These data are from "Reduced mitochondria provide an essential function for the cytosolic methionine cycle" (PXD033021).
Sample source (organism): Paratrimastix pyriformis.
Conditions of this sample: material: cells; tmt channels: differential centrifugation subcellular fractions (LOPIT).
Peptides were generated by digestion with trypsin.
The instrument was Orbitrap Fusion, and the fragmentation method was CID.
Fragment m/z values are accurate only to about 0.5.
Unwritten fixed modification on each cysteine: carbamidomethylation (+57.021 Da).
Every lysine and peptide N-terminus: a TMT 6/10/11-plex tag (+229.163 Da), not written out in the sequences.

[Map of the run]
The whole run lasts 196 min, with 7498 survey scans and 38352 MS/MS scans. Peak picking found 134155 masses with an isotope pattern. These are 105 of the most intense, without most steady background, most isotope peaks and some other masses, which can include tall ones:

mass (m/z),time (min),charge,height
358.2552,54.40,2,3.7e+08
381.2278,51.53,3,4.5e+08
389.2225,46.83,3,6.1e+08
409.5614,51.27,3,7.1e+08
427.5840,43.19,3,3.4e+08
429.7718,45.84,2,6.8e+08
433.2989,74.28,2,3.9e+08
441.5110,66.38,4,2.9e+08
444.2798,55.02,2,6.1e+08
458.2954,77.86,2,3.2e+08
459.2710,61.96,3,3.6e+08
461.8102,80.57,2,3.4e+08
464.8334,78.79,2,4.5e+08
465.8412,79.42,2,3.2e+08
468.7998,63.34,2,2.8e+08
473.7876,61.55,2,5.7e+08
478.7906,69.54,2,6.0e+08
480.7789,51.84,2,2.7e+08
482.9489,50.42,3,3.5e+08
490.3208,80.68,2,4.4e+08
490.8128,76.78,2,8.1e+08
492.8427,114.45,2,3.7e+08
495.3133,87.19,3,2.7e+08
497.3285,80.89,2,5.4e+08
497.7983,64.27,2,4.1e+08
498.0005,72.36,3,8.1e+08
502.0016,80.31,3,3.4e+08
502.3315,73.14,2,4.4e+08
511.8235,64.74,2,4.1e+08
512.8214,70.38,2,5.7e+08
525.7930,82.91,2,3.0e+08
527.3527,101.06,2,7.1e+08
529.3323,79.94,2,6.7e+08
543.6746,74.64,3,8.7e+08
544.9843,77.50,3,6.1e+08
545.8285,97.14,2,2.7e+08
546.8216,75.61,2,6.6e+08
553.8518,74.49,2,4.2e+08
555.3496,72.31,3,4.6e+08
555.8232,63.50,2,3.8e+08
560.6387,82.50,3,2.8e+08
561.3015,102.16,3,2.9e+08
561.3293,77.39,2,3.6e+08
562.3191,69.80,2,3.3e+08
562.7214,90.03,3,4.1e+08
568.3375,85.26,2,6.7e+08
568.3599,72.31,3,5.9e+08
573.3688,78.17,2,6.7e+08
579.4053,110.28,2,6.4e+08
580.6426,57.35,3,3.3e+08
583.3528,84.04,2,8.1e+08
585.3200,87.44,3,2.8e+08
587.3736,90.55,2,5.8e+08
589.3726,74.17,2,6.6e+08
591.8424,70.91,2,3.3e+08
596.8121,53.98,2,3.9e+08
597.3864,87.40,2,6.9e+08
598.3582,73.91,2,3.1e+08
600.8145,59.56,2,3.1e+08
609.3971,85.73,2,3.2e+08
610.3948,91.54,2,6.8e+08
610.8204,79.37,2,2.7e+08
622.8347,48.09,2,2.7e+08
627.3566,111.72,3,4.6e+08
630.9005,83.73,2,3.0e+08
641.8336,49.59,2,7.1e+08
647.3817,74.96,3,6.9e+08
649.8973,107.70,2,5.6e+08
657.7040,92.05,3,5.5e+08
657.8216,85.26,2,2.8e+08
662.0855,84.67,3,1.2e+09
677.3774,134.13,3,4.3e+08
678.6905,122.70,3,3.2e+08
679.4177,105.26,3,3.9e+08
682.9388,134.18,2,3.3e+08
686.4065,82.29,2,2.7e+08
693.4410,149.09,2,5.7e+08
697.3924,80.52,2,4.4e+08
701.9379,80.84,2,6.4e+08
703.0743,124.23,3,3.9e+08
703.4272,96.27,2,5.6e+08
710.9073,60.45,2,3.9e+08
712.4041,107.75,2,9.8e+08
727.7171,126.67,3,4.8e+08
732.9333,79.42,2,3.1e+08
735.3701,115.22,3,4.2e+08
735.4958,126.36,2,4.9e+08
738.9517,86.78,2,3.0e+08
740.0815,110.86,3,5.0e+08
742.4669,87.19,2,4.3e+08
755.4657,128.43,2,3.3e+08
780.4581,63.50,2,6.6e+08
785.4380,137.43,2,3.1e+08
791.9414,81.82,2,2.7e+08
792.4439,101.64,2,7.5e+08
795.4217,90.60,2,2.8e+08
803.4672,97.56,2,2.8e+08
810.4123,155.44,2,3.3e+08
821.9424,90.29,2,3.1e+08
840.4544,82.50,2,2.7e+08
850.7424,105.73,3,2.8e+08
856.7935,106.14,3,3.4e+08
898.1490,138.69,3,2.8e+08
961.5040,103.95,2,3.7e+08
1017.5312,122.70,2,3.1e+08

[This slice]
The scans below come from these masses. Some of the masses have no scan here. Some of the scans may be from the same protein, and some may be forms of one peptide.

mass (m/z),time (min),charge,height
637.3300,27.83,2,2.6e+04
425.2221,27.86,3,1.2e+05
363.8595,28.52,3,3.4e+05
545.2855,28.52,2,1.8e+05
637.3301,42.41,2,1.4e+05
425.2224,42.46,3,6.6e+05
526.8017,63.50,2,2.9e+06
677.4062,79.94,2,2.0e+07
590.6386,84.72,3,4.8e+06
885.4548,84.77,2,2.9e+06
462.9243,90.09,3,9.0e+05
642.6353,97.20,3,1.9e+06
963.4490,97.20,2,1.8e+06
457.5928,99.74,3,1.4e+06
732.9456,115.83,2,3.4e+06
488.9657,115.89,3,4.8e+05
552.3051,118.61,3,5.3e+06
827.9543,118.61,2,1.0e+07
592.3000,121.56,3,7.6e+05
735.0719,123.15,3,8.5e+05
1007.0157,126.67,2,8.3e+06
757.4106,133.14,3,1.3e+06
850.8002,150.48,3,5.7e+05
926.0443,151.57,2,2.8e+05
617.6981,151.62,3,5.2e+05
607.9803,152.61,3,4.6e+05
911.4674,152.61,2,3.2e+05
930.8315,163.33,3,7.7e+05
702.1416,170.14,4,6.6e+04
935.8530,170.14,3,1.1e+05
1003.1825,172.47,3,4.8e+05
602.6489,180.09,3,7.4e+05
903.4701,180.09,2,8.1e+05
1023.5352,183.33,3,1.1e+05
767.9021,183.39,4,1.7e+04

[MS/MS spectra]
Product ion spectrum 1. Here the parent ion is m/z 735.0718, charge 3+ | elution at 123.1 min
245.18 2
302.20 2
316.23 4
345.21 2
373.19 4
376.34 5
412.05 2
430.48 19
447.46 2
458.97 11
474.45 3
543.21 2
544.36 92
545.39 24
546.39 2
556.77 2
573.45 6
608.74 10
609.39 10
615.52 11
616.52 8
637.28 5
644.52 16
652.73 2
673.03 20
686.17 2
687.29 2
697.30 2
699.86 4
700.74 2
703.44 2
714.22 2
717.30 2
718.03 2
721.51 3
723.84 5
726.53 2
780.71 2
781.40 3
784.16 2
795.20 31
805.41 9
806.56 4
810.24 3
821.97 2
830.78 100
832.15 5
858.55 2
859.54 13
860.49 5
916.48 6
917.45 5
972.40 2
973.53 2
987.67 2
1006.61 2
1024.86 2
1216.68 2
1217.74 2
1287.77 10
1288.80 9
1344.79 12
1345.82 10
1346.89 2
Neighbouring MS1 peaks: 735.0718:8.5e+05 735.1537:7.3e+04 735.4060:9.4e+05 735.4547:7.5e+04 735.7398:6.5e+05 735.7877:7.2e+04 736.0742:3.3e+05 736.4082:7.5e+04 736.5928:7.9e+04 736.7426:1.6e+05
Proposed peptides:
#1 LMYPAPQDAAGPFAPAK [confident]
Ion assignments: {"376.34": "y1", "430.48": "y6^2+", "447.46": "y2", "458.97": "y7^2+", "474.45": "b2", "544.36": "y3", "545.39": "y3 M+1", "573.45": "b8^2+", "608.74": "b9^2+", "615.52": "y4", "637.28": "b3", "644.52": "b10^2+", "673.03": "b11^2+", "699.86": "y12^2+", "721.51": "b12^2+", "726.53": "y13-H2O^2+", "795.20": "b13^2+", "805.41": "b5", "806.56": "b5 M+1", "830.78": "b14^2+", "859.54": "y6", "860.49": "y6 M+1", "916.48": "y7", "987.67": "y8", "1216.68": "b9", "1287.77": "b10", "1288.80": "b10 M+1", "1344.79": "b11", "1345.82": "b11 M+1"}

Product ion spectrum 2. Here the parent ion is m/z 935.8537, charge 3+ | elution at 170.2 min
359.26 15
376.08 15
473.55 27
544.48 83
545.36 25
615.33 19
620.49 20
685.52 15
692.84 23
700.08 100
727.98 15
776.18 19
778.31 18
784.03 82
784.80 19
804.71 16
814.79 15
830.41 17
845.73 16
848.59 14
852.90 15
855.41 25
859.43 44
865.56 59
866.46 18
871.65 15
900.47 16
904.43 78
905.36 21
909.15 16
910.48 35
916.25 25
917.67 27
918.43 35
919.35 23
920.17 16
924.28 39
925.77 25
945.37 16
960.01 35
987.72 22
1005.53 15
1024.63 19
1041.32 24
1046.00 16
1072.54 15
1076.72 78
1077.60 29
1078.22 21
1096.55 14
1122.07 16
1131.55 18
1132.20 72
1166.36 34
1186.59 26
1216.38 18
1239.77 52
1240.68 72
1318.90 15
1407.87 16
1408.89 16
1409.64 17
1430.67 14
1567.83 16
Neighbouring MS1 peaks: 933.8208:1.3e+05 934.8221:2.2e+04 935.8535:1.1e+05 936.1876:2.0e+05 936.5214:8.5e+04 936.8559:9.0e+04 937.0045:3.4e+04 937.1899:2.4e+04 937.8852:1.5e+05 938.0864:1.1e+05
Relative to scan 1, the neutral mass is about 602.35 Da heavier. Recurring here: scan 1's y3, y4, y6 and y12^2+. Moved by the same mass, divided by the ion's charge: that scan's b2 to 1076.72 (b8 here), b3 to 1239.77 (b9 here), b5 to 1407.87 (b11 here), b13^2+ to 1096.55 (b19^2+ here), b14^2+ to 1131.55 (b20^2+ here).
Proposed peptides:
#1 ALASLFLMYPAPQDAAGPFAPAK [confident]
Ion assignments: {"359.26": "y1-NH3", "544.48": "y3", "545.36": "y3 M+1", "615.33": "y4", "685.52": "b5", "700.08": "y12^2+", "784.03": "y14^2+", "859.43": "y6", "865.56": "y15^2+", "910.48": "b15^2+", "917.67": "a7", "987.72": "y8 or y17^2+", "1076.72": "b8", "1077.60": "b8 M+1", "1096.55": "b19^2+", "1131.55": "b20^2+", "1239.77": "b9", "1318.90": "b10-H2O", "1407.87": "b11", "1408.89": "b11 M+1"}

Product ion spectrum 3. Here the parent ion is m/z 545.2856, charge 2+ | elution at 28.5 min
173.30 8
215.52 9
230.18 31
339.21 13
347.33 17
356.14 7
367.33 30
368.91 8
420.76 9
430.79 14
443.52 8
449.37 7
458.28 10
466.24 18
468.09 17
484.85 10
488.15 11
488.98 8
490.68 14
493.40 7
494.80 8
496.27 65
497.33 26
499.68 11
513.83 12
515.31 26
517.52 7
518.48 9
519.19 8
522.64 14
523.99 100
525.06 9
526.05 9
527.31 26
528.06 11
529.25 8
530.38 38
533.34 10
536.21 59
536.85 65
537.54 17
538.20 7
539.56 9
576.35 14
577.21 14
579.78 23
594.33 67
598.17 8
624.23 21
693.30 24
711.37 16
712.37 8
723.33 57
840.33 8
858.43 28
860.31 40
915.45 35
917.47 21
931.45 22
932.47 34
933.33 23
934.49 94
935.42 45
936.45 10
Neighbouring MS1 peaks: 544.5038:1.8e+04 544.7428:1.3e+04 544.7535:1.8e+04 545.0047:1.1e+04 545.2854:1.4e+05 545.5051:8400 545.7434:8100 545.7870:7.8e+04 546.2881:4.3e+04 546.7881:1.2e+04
Proposed peptides:
#1 HEQSFGR [confident]
Ion assignments: {"339.21": "a1", "356.14": "b4^2+", "367.33": "b1", "466.24": "y4", "496.27": "b2", "497.33": "b2 M+1", "536.21": "precursor-H2O^2+", "594.33": "y5", "624.23": "b3", "693.30": "b4-H2O", "711.37": "b4", "712.37": "b4 M+1", "723.33": "y6", "840.33": "b5-H2O", "858.43": "b5", "915.45": "b6"}

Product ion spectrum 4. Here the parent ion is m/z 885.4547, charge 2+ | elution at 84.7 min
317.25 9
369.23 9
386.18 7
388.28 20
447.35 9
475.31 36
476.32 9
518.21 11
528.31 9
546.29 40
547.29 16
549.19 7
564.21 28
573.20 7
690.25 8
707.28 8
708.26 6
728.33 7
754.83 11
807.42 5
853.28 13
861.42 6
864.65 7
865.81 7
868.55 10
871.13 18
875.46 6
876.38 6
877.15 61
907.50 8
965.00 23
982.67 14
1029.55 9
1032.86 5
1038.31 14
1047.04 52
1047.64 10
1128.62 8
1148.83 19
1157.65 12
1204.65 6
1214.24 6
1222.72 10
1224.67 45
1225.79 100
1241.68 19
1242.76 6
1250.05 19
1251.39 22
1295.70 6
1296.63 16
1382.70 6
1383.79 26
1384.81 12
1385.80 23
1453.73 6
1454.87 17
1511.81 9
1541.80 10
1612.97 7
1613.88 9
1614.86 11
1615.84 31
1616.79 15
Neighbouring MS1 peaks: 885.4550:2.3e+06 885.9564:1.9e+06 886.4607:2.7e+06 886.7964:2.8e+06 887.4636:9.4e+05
Proposed peptides:
#1 SASAPSFSVSAYPNR [confident]
Ion assignments: {"317.25": "b1", "369.23": "y3-NH3", "386.18": "y3", "388.28": "b2", "447.35": "a3", "475.31": "b3", "476.32": "b3 M+1", "528.31": "b4-H2O", "546.29": "b4", "547.29": "b4 M+1", "549.19": "y4", "564.21": "y10^2+", "707.28": "y6", "875.46": "y8-H2O", "1204.65": "b11-NH3", "1224.67": "y11", "1295.70": "y12", "1382.70": "y13", "1453.73": "y14"}

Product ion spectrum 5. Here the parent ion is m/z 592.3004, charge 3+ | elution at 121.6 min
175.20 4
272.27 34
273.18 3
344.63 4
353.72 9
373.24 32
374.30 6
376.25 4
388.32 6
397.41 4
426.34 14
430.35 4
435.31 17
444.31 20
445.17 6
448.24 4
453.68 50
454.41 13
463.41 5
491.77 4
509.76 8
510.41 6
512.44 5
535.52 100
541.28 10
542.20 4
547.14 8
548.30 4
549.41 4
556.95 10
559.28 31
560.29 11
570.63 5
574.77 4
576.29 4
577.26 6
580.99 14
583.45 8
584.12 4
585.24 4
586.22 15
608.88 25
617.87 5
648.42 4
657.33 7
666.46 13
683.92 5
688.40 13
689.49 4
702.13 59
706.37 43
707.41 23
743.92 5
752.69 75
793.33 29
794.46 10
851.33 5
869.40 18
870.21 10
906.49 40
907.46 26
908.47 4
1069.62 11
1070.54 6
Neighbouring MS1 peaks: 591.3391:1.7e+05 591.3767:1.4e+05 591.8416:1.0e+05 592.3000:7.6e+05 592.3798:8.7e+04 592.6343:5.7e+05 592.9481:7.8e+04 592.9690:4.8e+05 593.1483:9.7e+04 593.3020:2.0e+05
Proposed peptides:
#1 EAFSELYFDATPR [confident]
Ion assignments: {"175.20": "y1", "272.27": "y2", "353.72": "y6^2+", "373.24": "y3", "374.30": "y3 M+1", "426.34": "y7-H2O^2+ or y4-H2O", "430.35": "b2", "435.31": "y7^2+", "444.31": "y4", "445.17": "y4 M+1", "453.68": "b6^2+", "491.77": "y8^2+", "535.52": "b7^2+", "541.28": "y5-H2O", "542.20": "y5-H2O M+1", "559.28": "y5", "560.29": "y5 M+1", "577.26": "b3", "586.22": "precursor-H2O^3+", "608.88": "b8^2+", "657.33": "b9-H2O^2+", "666.46": "b9^2+", "688.40": "y6-H2O", "689.49": "y6-H2O M+1", "702.13": "b10^2+", "706.37": "y6", "707.41": "y6 M+1", "752.69": "b11^2+", "793.33": "b5", "794.46": "b5 M+1", "869.40": "y7", "870.21": "y7 M+1", "906.49": "b6", "907.46": "b6 M+1", "1069.62": "b7", "1070.54": "b7 M+1"}

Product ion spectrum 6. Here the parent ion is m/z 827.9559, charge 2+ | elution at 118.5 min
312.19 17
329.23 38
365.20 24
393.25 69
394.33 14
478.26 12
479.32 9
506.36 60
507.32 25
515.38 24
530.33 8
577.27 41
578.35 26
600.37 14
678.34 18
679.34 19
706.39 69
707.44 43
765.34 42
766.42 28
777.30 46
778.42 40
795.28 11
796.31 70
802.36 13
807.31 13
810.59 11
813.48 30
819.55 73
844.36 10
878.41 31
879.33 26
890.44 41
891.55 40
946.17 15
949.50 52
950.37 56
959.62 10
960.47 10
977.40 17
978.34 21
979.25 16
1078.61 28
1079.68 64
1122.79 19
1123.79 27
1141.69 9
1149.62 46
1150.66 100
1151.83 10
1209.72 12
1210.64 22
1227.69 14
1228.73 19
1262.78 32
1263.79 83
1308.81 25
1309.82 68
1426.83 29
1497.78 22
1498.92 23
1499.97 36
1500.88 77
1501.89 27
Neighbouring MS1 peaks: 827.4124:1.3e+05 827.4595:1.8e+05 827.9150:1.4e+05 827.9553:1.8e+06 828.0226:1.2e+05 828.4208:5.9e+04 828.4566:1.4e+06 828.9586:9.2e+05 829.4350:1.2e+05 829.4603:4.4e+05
Proposed peptides:
#1 YLAEALSYSVPGR [confident]
Ion assignments: {"312.19": "y3-NH3", "329.23": "y3", "365.20": "a1", "393.25": "b1", "394.33": "b1 M+1", "478.26": "a2", "506.36": "b2", "507.32": "b2 M+1", "515.38": "y5", "577.27": "b3", "678.34": "y6", "706.39": "b4", "765.34": "y7", "777.30": "b5", "878.41": "y8", "890.44": "b6", "949.50": "y9", "959.62": "b7-H2O", "977.40": "b7", "1078.61": "y10", "1149.62": "y11", "1209.72": "b9-H2O", "1227.69": "b9", "1262.78": "y12"}

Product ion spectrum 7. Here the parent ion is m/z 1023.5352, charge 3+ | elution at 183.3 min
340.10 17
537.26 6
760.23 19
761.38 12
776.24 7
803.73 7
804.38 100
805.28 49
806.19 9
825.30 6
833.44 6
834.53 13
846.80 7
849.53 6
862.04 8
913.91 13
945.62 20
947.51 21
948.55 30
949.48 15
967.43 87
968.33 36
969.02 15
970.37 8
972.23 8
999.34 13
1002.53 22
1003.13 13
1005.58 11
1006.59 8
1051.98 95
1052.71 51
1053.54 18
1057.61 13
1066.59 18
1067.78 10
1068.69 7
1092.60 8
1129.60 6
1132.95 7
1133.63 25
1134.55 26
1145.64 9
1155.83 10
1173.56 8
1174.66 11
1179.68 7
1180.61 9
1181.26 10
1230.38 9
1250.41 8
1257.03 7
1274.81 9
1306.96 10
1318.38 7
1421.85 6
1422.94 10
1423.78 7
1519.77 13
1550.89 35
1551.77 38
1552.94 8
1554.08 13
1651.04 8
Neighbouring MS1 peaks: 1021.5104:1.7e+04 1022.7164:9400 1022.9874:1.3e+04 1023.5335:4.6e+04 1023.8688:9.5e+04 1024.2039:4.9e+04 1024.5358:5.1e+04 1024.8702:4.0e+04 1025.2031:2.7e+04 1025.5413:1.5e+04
Proposed peptides:
#1 MFLVLNPETFEPLEIVYPSTESQR [fairly confident]
Ion assignments: {"760.23": "y13^2+", "804.38": "y7", "805.28": "y7 M+1", "833.44": "b5", "945.62": "b14^2+", "947.51": "b6", "948.55": "y16^2+", "967.43": "y8", "968.33": "y8 M+1", "1002.53": "b15^2+", "1051.98": "b16^2+", "1052.71": "y18-H2O^2+", "1066.59": "y9", "1067.78": "y9 M+1", "1145.64": "a8", "1173.56": "b8", "1179.68": "y10", "1274.81": "b9", "1550.89": "b11", "1551.77": "b11 M+1"}

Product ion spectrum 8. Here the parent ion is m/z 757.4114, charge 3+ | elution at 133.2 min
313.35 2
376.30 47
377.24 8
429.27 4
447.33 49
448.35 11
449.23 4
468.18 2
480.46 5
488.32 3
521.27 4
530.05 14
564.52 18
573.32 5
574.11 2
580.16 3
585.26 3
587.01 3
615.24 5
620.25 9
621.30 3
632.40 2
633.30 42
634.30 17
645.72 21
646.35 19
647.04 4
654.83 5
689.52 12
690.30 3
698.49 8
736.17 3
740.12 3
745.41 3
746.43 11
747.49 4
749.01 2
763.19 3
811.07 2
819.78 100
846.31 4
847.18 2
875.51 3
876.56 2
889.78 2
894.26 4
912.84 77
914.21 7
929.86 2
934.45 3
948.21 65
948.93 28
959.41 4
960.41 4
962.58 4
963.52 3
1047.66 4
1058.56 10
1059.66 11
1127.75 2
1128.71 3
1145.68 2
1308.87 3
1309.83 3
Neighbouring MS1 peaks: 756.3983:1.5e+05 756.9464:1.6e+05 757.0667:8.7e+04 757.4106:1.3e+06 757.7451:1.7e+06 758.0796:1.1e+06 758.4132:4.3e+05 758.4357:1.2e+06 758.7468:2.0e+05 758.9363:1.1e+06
Proposed peptides:
#1 M(ox)ATAPEIVSYSELWAK [confident]
Ion assignments: {"376.30": "y1", "447.33": "y2", "448.35": "y2 M+1", "530.05": "b8^2+", "564.52": "b9-H2O^2+", "573.32": "b9^2+", "620.25": "b4", "621.30": "b4 M+1", "633.30": "y3", "634.30": "y3 M+1", "645.72": "b10-H2O^2+", "654.83": "b10^2+", "689.52": "b11-H2O^2+", "698.49": "b11^2+", "746.43": "y4", "747.49": "y4 M+1", "819.78": "b13^2+", "875.51": "y5", "912.84": "b14^2+", "948.21": "b15^2+", "959.41": "b7", "962.58": "y6", "1058.56": "b8", "1145.68": "b9"}

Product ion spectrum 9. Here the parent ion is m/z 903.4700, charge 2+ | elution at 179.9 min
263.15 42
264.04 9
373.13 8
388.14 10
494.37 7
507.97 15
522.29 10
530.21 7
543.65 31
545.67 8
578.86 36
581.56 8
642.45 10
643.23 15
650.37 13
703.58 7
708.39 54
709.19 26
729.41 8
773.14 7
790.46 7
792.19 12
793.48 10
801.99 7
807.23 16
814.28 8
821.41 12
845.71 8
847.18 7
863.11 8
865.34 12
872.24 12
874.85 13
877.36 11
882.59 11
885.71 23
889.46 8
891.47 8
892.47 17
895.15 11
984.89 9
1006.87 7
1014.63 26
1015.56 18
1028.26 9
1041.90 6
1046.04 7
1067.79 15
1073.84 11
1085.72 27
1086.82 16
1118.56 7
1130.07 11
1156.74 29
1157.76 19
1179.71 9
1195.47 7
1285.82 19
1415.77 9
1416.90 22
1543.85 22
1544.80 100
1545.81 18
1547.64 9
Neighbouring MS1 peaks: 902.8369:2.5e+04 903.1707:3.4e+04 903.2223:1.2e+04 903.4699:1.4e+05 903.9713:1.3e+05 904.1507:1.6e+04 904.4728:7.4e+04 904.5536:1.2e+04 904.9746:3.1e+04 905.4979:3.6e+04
Proposed peptides:
#1 SADLLADVAAQMQPF [confident]
Ion assignments: {"263.15": "y2", "522.29": "y4", "650.37": "y5", "729.41": "b5", "891.47": "y8", "1014.63": "b8", "1015.56": "b8 M+1", "1085.72": "b9", "1086.82": "b9 M+1", "1156.74": "b10", "1157.76": "b10 M+1", "1415.77": "b12", "1543.85": "b13"}

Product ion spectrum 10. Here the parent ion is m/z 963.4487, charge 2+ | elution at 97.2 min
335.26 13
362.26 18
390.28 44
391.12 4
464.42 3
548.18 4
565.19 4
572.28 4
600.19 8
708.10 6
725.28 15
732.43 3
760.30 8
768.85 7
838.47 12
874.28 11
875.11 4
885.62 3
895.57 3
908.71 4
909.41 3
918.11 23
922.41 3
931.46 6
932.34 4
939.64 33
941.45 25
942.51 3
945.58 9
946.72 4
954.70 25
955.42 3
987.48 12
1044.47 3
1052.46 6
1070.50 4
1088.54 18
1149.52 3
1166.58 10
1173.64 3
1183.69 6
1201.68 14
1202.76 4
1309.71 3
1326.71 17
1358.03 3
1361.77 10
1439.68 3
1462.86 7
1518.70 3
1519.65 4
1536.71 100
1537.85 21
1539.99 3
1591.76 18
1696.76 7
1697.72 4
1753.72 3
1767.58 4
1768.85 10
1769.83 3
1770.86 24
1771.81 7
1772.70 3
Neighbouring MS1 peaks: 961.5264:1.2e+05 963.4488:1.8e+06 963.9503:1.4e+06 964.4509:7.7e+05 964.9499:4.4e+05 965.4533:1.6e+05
Proposed peptides:
#1 CPLCNITLCTECR [confident]
Ion assignments: {"335.26": "y2", "362.26": "a1", "390.28": "b1", "391.12": "b1 M+1", "464.42": "y3", "548.18": "y4-NH3", "565.19": "y4", "572.28": "a3", "600.19": "b3", "725.28": "y5", "732.43": "a4", "760.30": "b4", "768.85": "y12^2+", "838.47": "y6", "874.28": "b5", "875.11": "b5 M+1", "922.41": "y7-NH3", "939.64": "y7", "954.70": "precursor-H2O^2+", "987.48": "b6", "1052.46": "y8", "1070.50": "b7-H2O", "1088.54": "b7", "1149.52": "y9-NH3", "1166.58": "y9", "1173.64": "a8", "1183.69": "b8-H2O", "1201.68": "b8", "1202.76": "b8 M+1", "1309.71": "y10-NH3", "1326.71": "y10", "1361.77": "b9", "1439.68": "y11", "1462.86": "b10", "1518.70": "y12-H2O", "1519.65": "y12-NH3", "1536.71": "y12", "1537.85": "y12 M+1", "1591.76": "b11"}

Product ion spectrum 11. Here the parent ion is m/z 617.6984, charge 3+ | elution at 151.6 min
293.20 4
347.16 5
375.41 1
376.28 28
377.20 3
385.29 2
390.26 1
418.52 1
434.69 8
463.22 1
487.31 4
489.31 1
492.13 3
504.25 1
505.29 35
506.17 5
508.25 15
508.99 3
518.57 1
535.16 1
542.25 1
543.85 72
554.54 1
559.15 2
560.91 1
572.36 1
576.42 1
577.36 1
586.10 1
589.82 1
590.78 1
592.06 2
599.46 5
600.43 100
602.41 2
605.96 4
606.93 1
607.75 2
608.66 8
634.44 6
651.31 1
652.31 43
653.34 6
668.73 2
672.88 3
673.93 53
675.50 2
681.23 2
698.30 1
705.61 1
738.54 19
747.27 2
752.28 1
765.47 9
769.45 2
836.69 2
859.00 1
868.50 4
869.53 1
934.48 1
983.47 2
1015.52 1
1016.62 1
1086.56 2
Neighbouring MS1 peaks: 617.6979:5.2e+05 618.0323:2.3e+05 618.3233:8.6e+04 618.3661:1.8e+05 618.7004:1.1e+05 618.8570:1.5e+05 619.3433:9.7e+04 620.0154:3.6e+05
Proposed peptides:
#1 AVSPNAVFALFEK [confident]
Ion assignments: {"376.28": "y1", "377.20": "y1 M+1", "385.29": "b6^2+", "434.69": "b7^2+", "505.29": "y2", "506.17": "y2 M+1", "508.25": "b8^2+", "543.85": "b9^2+", "600.43": "b10^2+", "652.31": "y3", "653.34": "y3 M+1", "673.93": "b11^2+", "738.54": "b12^2+", "765.47": "y4", "868.50": "b7", "869.53": "b7 M+1"}

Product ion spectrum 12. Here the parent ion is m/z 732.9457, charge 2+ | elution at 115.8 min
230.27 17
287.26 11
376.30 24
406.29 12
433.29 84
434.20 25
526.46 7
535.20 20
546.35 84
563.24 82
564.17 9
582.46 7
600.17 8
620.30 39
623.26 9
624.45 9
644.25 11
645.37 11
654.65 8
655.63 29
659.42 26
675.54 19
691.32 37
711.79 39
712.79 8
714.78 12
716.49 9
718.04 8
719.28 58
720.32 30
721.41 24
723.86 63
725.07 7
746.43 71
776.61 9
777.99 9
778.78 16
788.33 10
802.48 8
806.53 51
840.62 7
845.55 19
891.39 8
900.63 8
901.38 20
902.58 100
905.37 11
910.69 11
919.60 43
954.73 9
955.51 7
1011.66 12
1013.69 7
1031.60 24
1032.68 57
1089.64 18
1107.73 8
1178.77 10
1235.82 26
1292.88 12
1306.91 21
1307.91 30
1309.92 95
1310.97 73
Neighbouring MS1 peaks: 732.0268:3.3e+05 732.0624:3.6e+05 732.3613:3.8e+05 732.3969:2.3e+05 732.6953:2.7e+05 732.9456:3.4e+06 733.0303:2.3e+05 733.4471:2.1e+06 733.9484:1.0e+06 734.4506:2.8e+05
Proposed peptides:
#1 GFEGVSILGK [confident]
Ion assignments: {"287.26": "b1", "376.30": "y1", "406.29": "a2", "433.29": "y2", "434.20": "b2", "535.20": "a3", "546.35": "y3", "563.24": "b3", "564.17": "b3 M+1", "620.30": "b4", "659.42": "y4", "719.28": "b5", "720.32": "b5 M+1", "723.86": "precursor-H2O^2+", "746.43": "y5", "788.33": "b6-H2O", "806.53": "b6", "845.55": "y6", "901.38": "b7-H2O", "902.58": "y7", "919.60": "b7", "1013.69": "y8-H2O", "1031.60": "y8", "1032.68": "b8", "1089.64": "b9", "1178.77": "y9"}

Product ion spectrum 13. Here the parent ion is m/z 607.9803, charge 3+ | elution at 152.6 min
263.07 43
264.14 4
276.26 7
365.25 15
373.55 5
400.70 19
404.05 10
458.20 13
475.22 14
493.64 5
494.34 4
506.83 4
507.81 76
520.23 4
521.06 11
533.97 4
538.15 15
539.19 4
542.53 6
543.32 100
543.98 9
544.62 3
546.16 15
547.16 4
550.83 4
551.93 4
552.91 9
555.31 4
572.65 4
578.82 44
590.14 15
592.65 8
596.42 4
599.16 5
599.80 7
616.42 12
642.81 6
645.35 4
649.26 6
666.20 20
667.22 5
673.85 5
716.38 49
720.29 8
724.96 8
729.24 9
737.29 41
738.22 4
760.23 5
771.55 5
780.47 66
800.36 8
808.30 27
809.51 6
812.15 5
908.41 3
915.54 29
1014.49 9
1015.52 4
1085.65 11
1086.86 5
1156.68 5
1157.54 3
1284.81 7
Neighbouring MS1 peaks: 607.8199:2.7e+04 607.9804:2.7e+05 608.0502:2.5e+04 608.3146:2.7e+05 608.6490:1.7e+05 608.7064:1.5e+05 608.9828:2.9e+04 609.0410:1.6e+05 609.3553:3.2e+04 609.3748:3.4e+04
Relative to scan 9, the neutral mass is about 15.99 Da heavier. The peaks in common include that scan's b5, b8, b9, b10 and y2. Moved by the same mass: that scan's y4 to 538.15, y5 to 666.20.
Proposed peptides:
#1 SADLLADVAAQM(ox)QPF [confident]
Ion assignments: {"263.07": "y2", "365.25": "b5^2+", "400.70": "b6^2+", "458.20": "b7^2+", "475.22": "a3", "507.81": "b8^2+", "520.23": "y4-H2O", "521.06": "y4-NH3", "538.15": "y4", "539.19": "y4 M+1", "543.32": "b9^2+", "578.82": "b10^2+", "616.42": "b4", "642.81": "b11^2+", "649.26": "y5-NH3", "666.20": "y5", "667.22": "y5 M+1", "716.38": "b12^2+", "720.29": "y6-NH3", "729.24": "b5", "737.29": "y6", "738.22": "y6 M+1", "780.47": "b13^2+", "800.36": "b6", "808.30": "y7", "915.54": "b7", "1014.49": "b8", "1015.52": "b8 M+1", "1085.65": "b9", "1156.68": "b10", "1157.54": "b10 M+1"}

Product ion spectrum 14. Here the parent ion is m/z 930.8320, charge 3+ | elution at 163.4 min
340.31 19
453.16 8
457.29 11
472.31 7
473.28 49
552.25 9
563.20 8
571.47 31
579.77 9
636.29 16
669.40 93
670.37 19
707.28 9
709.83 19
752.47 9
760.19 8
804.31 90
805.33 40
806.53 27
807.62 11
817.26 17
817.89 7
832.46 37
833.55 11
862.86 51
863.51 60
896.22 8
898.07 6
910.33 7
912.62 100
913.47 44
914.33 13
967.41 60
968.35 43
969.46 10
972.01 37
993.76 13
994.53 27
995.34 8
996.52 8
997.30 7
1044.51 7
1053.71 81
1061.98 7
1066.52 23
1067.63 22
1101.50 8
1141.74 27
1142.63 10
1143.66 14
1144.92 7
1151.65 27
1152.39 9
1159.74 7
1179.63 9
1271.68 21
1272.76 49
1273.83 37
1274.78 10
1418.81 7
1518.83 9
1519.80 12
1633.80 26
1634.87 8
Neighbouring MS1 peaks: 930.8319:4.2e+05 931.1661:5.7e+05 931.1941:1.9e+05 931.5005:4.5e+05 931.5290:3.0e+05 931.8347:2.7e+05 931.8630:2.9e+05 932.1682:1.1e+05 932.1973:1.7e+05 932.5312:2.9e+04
Relative to scan 7, the neutral mass is about 278.11 Da lighter. The peaks in common include scan 7's y7, y8, y9, y10 and y13^2+. Moved by the same mass, divided by the ion's charge: scan 7's b6 to 669.40 (b4 here), b11 to 1272.76 (b9 here), b16^2+ to 912.62 (b14^2+ here).
Proposed peptides:
#1 LVLNPETFEPLEIVYPSTESQR [fairly confident]
Ion assignments: {"669.40": "b4", "670.37": "b4 M+1", "707.28": "y6", "760.19": "y13^2+", "804.31": "y7", "805.33": "y7 M+1", "862.86": "b13^2+", "898.07": "y15^2+", "912.62": "b14^2+", "967.41": "y8", "968.35": "y8 M+1", "994.53": "b15^2+", "1061.98": "y18^2+", "1066.52": "y9", "1143.66": "b8", "1179.63": "y10", "1272.76": "b9", "1273.83": "b9 M+1", "1518.83": "y13"}

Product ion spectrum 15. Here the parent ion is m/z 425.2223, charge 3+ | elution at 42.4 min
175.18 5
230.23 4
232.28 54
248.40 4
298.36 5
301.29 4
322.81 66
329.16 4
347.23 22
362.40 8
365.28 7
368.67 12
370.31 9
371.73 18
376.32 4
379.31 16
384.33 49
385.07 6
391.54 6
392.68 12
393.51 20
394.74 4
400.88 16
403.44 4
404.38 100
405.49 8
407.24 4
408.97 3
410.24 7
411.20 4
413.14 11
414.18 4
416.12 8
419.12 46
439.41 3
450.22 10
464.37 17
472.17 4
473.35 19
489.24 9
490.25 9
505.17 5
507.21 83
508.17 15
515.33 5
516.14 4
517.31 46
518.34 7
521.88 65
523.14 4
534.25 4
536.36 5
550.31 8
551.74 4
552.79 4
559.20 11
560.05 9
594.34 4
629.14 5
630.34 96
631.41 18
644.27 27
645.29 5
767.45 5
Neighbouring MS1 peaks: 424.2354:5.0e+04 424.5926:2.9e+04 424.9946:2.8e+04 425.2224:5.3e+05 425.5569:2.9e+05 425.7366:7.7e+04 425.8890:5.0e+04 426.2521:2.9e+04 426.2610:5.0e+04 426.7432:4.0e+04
Proposed peptides:
#1 TSVLHCN(deam)GR [confident]
Ion assignments: {"175.18": "y1", "232.28": "y2", "322.81": "y5^2+", "329.16": "y3-H2O", "347.23": "y3", "379.31": "y6^2+", "384.33": "b5^2+", "464.37": "b6^2+", "489.24": "a3", "507.21": "y4", "508.17": "y4 M+1", "517.31": "b3", "518.34": "b3 M+1", "521.88": "b7^2+", "550.31": "b8^2+", "630.34": "b4", "631.41": "b4 M+1", "644.27": "y5", "645.29": "y5 M+1", "767.45": "b5"}

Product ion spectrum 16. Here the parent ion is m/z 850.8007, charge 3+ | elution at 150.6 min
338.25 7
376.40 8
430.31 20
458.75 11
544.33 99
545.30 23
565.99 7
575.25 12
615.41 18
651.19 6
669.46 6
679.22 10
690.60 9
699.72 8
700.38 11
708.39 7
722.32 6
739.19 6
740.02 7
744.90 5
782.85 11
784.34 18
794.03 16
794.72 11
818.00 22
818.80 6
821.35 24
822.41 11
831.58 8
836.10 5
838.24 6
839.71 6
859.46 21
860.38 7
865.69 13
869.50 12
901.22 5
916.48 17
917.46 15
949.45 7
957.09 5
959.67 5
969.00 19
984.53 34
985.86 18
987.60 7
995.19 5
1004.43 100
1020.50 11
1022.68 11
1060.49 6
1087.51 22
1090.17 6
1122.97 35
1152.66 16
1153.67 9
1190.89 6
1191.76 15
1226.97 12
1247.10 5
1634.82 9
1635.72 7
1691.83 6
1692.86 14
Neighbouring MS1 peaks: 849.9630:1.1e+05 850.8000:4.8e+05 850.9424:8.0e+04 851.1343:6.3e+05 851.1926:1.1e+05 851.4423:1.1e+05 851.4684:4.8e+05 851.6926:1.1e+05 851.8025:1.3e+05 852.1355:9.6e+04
Against scan 2, the neutral mass is about 255.16 Da lighter. Shared peaks include scan 2's y3, y4, y6, y12^2+, y14^2+ and y15^2+. Moved by the same mass, divided by the ion's charge: that scan's b8 to 821.35 (b5 here), b9 to 984.53 (b6 here), b11 to 1152.66 (b8 here), b15^2+ to 782.85 (b12^2+ here), b20^2+ to 1004.43 (b17^2+ here).
Proposed peptides:
#1 SLFLMYPAPQDAAGPFAPAK [confident]
Ion assignments: {"376.40": "y1", "458.75": "y7^2+", "544.33": "y3", "545.30": "y3 M+1", "615.41": "y4", "651.19": "y11^2+", "700.38": "y12^2+", "782.85": "b12^2+", "784.34": "y14^2+", "818.00": "b13^2+", "821.35": "b5", "822.41": "b5 M+1", "859.46": "y6", "860.38": "y6 M+1", "865.69": "y15^2+", "916.48": "y7", "959.67": "b16-H2O^2+", "984.53": "b6", "995.19": "b17-H2O^2+", "1004.43": "b17^2+", "1152.66": "b8", "1153.67": "b8 M+1", "1634.82": "b13", "1635.72": "b13 M+1", "1691.83": "b14"}

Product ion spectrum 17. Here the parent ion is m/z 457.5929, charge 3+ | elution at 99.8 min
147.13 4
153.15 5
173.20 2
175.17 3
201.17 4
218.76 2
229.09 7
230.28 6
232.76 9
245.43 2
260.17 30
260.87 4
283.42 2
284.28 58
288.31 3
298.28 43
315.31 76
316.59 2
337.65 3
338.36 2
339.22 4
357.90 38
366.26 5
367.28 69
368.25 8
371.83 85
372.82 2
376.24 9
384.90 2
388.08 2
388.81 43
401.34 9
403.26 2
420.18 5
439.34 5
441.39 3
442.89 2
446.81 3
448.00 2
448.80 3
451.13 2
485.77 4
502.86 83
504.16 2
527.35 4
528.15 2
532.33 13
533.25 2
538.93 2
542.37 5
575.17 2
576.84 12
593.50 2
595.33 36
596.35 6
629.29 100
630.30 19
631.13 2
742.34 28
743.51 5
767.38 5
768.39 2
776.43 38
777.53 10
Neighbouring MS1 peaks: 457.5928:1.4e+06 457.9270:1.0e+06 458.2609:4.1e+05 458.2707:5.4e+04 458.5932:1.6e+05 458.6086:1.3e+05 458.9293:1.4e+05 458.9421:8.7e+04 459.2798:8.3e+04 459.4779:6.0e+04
Proposed peptides:
#1 HPMFPMLLR [confident]
Ion assignments: {"175.17": "y1", "232.76": "b2^2+", "288.31": "y2", "298.28": "b3^2+", "315.31": "y5^2+", "339.22": "a1", "367.28": "b1", "368.25": "b1 M+1", "371.83": "b4^2+", "388.81": "y6^2+", "401.34": "y3", "485.77": "b6^2+", "502.86": "y8^2+", "532.33": "y4", "533.25": "y4 M+1", "542.37": "b7^2+", "595.33": "b3", "596.35": "b3 M+1", "629.29": "y5", "630.30": "y5 M+1", "742.34": "b4", "743.51": "b4 M+1", "776.43": "y6", "777.53": "y6 M+1"}

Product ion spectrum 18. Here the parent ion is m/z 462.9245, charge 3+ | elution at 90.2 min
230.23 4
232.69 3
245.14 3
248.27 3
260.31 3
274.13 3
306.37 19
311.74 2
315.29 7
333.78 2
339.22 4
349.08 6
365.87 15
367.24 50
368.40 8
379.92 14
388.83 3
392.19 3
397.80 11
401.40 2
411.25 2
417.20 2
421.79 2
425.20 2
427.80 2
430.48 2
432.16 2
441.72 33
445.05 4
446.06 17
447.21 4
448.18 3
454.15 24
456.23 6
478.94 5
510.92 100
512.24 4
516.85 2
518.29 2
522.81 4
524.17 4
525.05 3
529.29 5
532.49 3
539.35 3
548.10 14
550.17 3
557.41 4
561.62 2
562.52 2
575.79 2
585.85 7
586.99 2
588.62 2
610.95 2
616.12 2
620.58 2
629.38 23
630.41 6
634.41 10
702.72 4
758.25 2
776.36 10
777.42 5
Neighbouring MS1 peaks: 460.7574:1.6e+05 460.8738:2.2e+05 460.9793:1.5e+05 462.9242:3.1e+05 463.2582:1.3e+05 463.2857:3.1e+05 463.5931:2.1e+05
Relative to scan 17, the neutral mass is about 15.99 Da heavier. Shared peaks include scan 17's b1, y5, y5^2+, y6 and y6^2+. Moved by the same mass, divided by the ion's charge: scan 17's b3^2+ to 306.37, b4^2+ to 379.92, y8^2+ to 510.92.
Proposed peptides:
#1 HPM(ox)FPMLLR [confident]
Ion assignments: {"306.37": "b3^2+", "315.29": "y5^2+", "339.22": "a1", "367.24": "b1", "368.40": "b1 M+1", "379.92": "b4^2+", "388.83": "y6^2+", "510.92": "y8^2+", "629.38": "y5", "630.41": "y5 M+1", "776.36": "y6", "777.42": "y6 M+1"}

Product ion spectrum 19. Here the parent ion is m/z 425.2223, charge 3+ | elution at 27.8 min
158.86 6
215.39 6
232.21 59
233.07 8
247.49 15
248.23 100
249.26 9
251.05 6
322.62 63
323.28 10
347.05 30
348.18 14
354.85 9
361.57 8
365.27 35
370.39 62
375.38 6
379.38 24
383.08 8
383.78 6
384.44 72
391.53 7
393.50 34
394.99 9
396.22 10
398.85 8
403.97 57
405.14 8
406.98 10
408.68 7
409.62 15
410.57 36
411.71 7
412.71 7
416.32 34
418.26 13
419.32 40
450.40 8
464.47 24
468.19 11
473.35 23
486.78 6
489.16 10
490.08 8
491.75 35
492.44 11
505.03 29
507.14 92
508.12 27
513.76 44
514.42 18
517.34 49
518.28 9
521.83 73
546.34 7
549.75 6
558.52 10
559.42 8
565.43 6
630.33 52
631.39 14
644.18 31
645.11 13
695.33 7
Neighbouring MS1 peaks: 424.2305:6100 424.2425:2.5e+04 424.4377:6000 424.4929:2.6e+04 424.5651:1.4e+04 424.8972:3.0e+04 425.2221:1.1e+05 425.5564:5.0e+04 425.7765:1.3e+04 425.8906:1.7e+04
The same precursor as scan 15, but 15 min earlier. Shared peaks include that scan's b6^2+, b7^2+, y2, y3, y4, y5, y5^2+ and y6^2+.
Proposed peptides:
#1 TSVLHCN(deam)GR [confident]
Ion assignments: {"232.21": "y2", "322.62": "y5^2+", "347.05": "y3", "379.38": "y6^2+", "384.44": "b5^2+", "418.26": "b2", "419.32": "precursor-H2O^3+", "464.47": "b6^2+", "507.14": "y4", "508.12": "y4 M+1", "517.34": "b3", "518.28": "b3 M+1", "521.83": "b7^2+", "630.33": "b4", "631.39": "b4 M+1", "644.18": "y5", "645.11": "y5 M+1"}

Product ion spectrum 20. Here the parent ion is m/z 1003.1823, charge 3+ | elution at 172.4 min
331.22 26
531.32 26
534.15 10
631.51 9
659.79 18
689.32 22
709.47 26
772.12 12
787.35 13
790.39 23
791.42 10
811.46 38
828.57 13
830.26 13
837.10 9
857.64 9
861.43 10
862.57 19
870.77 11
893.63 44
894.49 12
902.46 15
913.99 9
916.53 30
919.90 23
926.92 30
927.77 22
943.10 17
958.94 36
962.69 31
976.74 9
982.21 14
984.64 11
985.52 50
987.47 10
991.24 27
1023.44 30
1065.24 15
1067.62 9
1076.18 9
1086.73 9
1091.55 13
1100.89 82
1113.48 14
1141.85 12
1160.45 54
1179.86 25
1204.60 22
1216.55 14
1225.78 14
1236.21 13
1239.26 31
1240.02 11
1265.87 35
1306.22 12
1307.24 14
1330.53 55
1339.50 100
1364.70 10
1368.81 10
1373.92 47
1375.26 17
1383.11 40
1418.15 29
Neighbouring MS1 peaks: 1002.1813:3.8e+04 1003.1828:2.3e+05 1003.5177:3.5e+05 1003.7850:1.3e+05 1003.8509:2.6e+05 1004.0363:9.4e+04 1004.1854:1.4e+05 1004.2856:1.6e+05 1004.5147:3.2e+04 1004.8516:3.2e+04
Proposed peptides:
#1 ATQTLLQFDAVDGTLIETATGTAESPQ [fairly confident]
Ion assignments: {"331.22": "y3", "531.32": "y5", "631.51": "b4", "689.32": "y7", "790.39": "y8", "791.42": "y8 M+1", "857.64": "b6", "861.43": "y9", "893.63": "b15-H2O^2+", "902.46": "b15^2+", "958.94": "b16^2+", "962.69": "y10", "985.52": "b7", "1065.24": "b18-H2O^2+", "1091.55": "y11", "1100.89": "b19-H2O^2+", "1160.45": "b20^2+", "1179.86": "b21-H2O^2+", "1204.60": "y12", "1239.26": "b22^2+", "1265.87": "b23-H2O^2+", "1330.53": "b24-H2O^2+", "1339.50": "b24^2+", "1373.92": "b25-H2O^2+", "1383.11": "b25^2+"}

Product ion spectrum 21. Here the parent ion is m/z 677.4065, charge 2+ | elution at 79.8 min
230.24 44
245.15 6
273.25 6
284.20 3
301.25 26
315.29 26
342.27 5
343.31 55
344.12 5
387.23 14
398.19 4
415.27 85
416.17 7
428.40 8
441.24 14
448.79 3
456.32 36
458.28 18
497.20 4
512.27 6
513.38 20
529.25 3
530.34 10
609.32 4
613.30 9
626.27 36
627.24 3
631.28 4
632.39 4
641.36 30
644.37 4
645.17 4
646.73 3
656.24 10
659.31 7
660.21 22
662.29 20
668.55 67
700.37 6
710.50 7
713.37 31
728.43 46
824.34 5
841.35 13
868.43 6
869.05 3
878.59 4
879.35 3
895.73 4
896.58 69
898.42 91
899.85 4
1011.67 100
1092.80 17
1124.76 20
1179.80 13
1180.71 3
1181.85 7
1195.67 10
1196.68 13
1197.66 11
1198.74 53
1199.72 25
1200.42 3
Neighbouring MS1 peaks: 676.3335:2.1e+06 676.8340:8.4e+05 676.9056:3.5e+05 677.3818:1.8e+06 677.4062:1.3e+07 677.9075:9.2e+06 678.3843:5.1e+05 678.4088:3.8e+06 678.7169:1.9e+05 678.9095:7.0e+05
Proposed peptides:
#1 LLGQSPAPVSR [confident]
Ion assignments: {"245.15": "y2-NH3", "315.29": "a1", "343.31": "b1", "428.40": "a2", "441.24": "y4-NH3", "456.32": "b2", "458.28": "y4", "512.27": "y5-NH3", "513.38": "b3", "529.25": "y5", "609.32": "y6-NH3", "626.27": "y6", "627.24": "y6 M+1", "641.36": "b4", "668.55": "precursor-H2O^2+", "710.50": "b5-H2O", "713.37": "y7", "728.43": "b5", "824.34": "y8-NH3", "841.35": "y8", "878.59": "b7-H2O", "896.58": "b7", "898.42": "y9", "1011.67": "y10", "1179.80": "b10", "1180.71": "b10 M+1"}

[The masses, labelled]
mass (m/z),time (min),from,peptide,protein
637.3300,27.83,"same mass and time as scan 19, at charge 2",TSVLHCN(deam)GR,Uncharacterized protein (A0ABQ8U5H4)
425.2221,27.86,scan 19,TSVLHCN(deam)GR,Uncharacterized protein (A0ABQ8U5H4)
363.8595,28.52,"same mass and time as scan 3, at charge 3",HEQSFGR,Uncharacterized protein (A0ABQ8U5H4)
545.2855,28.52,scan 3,HEQSFGR,Uncharacterized protein (A0ABQ8U5H4)
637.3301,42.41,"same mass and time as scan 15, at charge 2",TSVLHCN(deam)GR,Uncharacterized protein (A0ABQ8U5H4)
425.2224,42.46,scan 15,TSVLHCN(deam)GR,Uncharacterized protein (A0ABQ8U5H4)
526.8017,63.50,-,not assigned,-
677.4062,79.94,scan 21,LLGQSPAPVSR,Uncharacterized protein (A0ABQ8U5H4)
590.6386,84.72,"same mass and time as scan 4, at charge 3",SASAPSFSVSAYPNR,Uncharacterized protein (A0ABQ8U5H4)
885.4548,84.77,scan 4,SASAPSFSVSAYPNR,Uncharacterized protein (A0ABQ8U5H4)
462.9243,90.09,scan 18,HPM(ox)FPMLLR,Uncharacterized protein (A0ABQ8U5H4)
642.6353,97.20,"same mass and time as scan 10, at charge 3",CPLCNITLCTECR,Uncharacterized protein (A0ABQ8U5H4)
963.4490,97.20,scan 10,CPLCNITLCTECR,Uncharacterized protein (A0ABQ8U5H4)
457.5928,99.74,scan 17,HPMFPMLLR,Uncharacterized protein (A0ABQ8U5H4)
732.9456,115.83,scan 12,GFEGVSILGK,Uncharacterized protein (A0ABQ8U5H4)
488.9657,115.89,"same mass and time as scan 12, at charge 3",GFEGVSILGK,Uncharacterized protein (A0ABQ8U5H4)
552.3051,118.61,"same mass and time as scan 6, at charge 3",YLAEALSYSVPGR,Uncharacterized protein (A0ABQ8U5H4)
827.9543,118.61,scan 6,YLAEALSYSVPGR,Uncharacterized protein (A0ABQ8U5H4)
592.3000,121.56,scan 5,EAFSELYFDATPR,Uncharacterized protein (A0ABQ8U5H4)
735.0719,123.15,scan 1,LMYPAPQDAAGPFAPAK,Uncharacterized protein (A0ABQ8U5H4)
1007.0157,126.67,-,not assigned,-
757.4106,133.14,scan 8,M(ox)ATAPEIVSYSELWAK,Uncharacterized protein (A0ABQ8U5H4)
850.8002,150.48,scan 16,SLFLMYPAPQDAAGPFAPAK,Uncharacterized protein (A0ABQ8U5H4)
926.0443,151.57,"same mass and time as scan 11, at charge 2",AVSPNAVFALFEK,Uncharacterized protein (A0ABQ8U5H4)
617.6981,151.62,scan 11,AVSPNAVFALFEK,Uncharacterized protein (A0ABQ8U5H4)
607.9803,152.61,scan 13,SADLLADVAAQM(ox)QPF,Uncharacterized protein (A0ABQ8U5H4)
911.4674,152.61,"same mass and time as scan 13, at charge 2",SADLLADVAAQM(ox)QPF,Uncharacterized protein (A0ABQ8U5H4)
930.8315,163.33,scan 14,LVLNPETFEPLEIVYPSTESQR,Uncharacterized protein (A0ABQ8U5H4)
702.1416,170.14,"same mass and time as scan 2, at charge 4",ALASLFLMYPAPQDAAGPFAPAK,Uncharacterized protein (A0ABQ8U5H4)
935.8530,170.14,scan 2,ALASLFLMYPAPQDAAGPFAPAK,Uncharacterized protein (A0ABQ8U5H4)
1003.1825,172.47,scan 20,ATQTLLQFDAVDGTLIETATGTAESPQ,Uncharacterized protein (A0ABQ8U5H4)
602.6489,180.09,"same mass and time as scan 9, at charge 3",SADLLADVAAQMQPF,Uncharacterized protein (A0ABQ8U5H4)
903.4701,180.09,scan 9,SADLLADVAAQMQPF,Uncharacterized protein (A0ABQ8U5H4)
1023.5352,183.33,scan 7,MFLVLNPETFEPLEIVYPSTESQR,Uncharacterized protein (A0ABQ8U5H4)
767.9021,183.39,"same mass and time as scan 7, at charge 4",MFLVLNPETFEPLEIVYPSTESQR,Uncharacterized protein (A0ABQ8U5H4)

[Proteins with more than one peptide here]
- Scans 1, 2, 3, 4, 5, 6, 7, 8, 9, 10, 11, 12, 13, 14, 15, 16, 17, 18, 19, 20 and 21: 18 peptides of Uncharacterized protein (PAPYR_10654, A0ABQ8U5H4). These scans cover residues 205-217, 274-286, 294-303, 351-374, 384-394, 473-485, 522-530, 538-564, 583-597, 674-686, 841-856, 956-964, 973-987, 1314-1320 and 1652-1674 of its 2111 residues.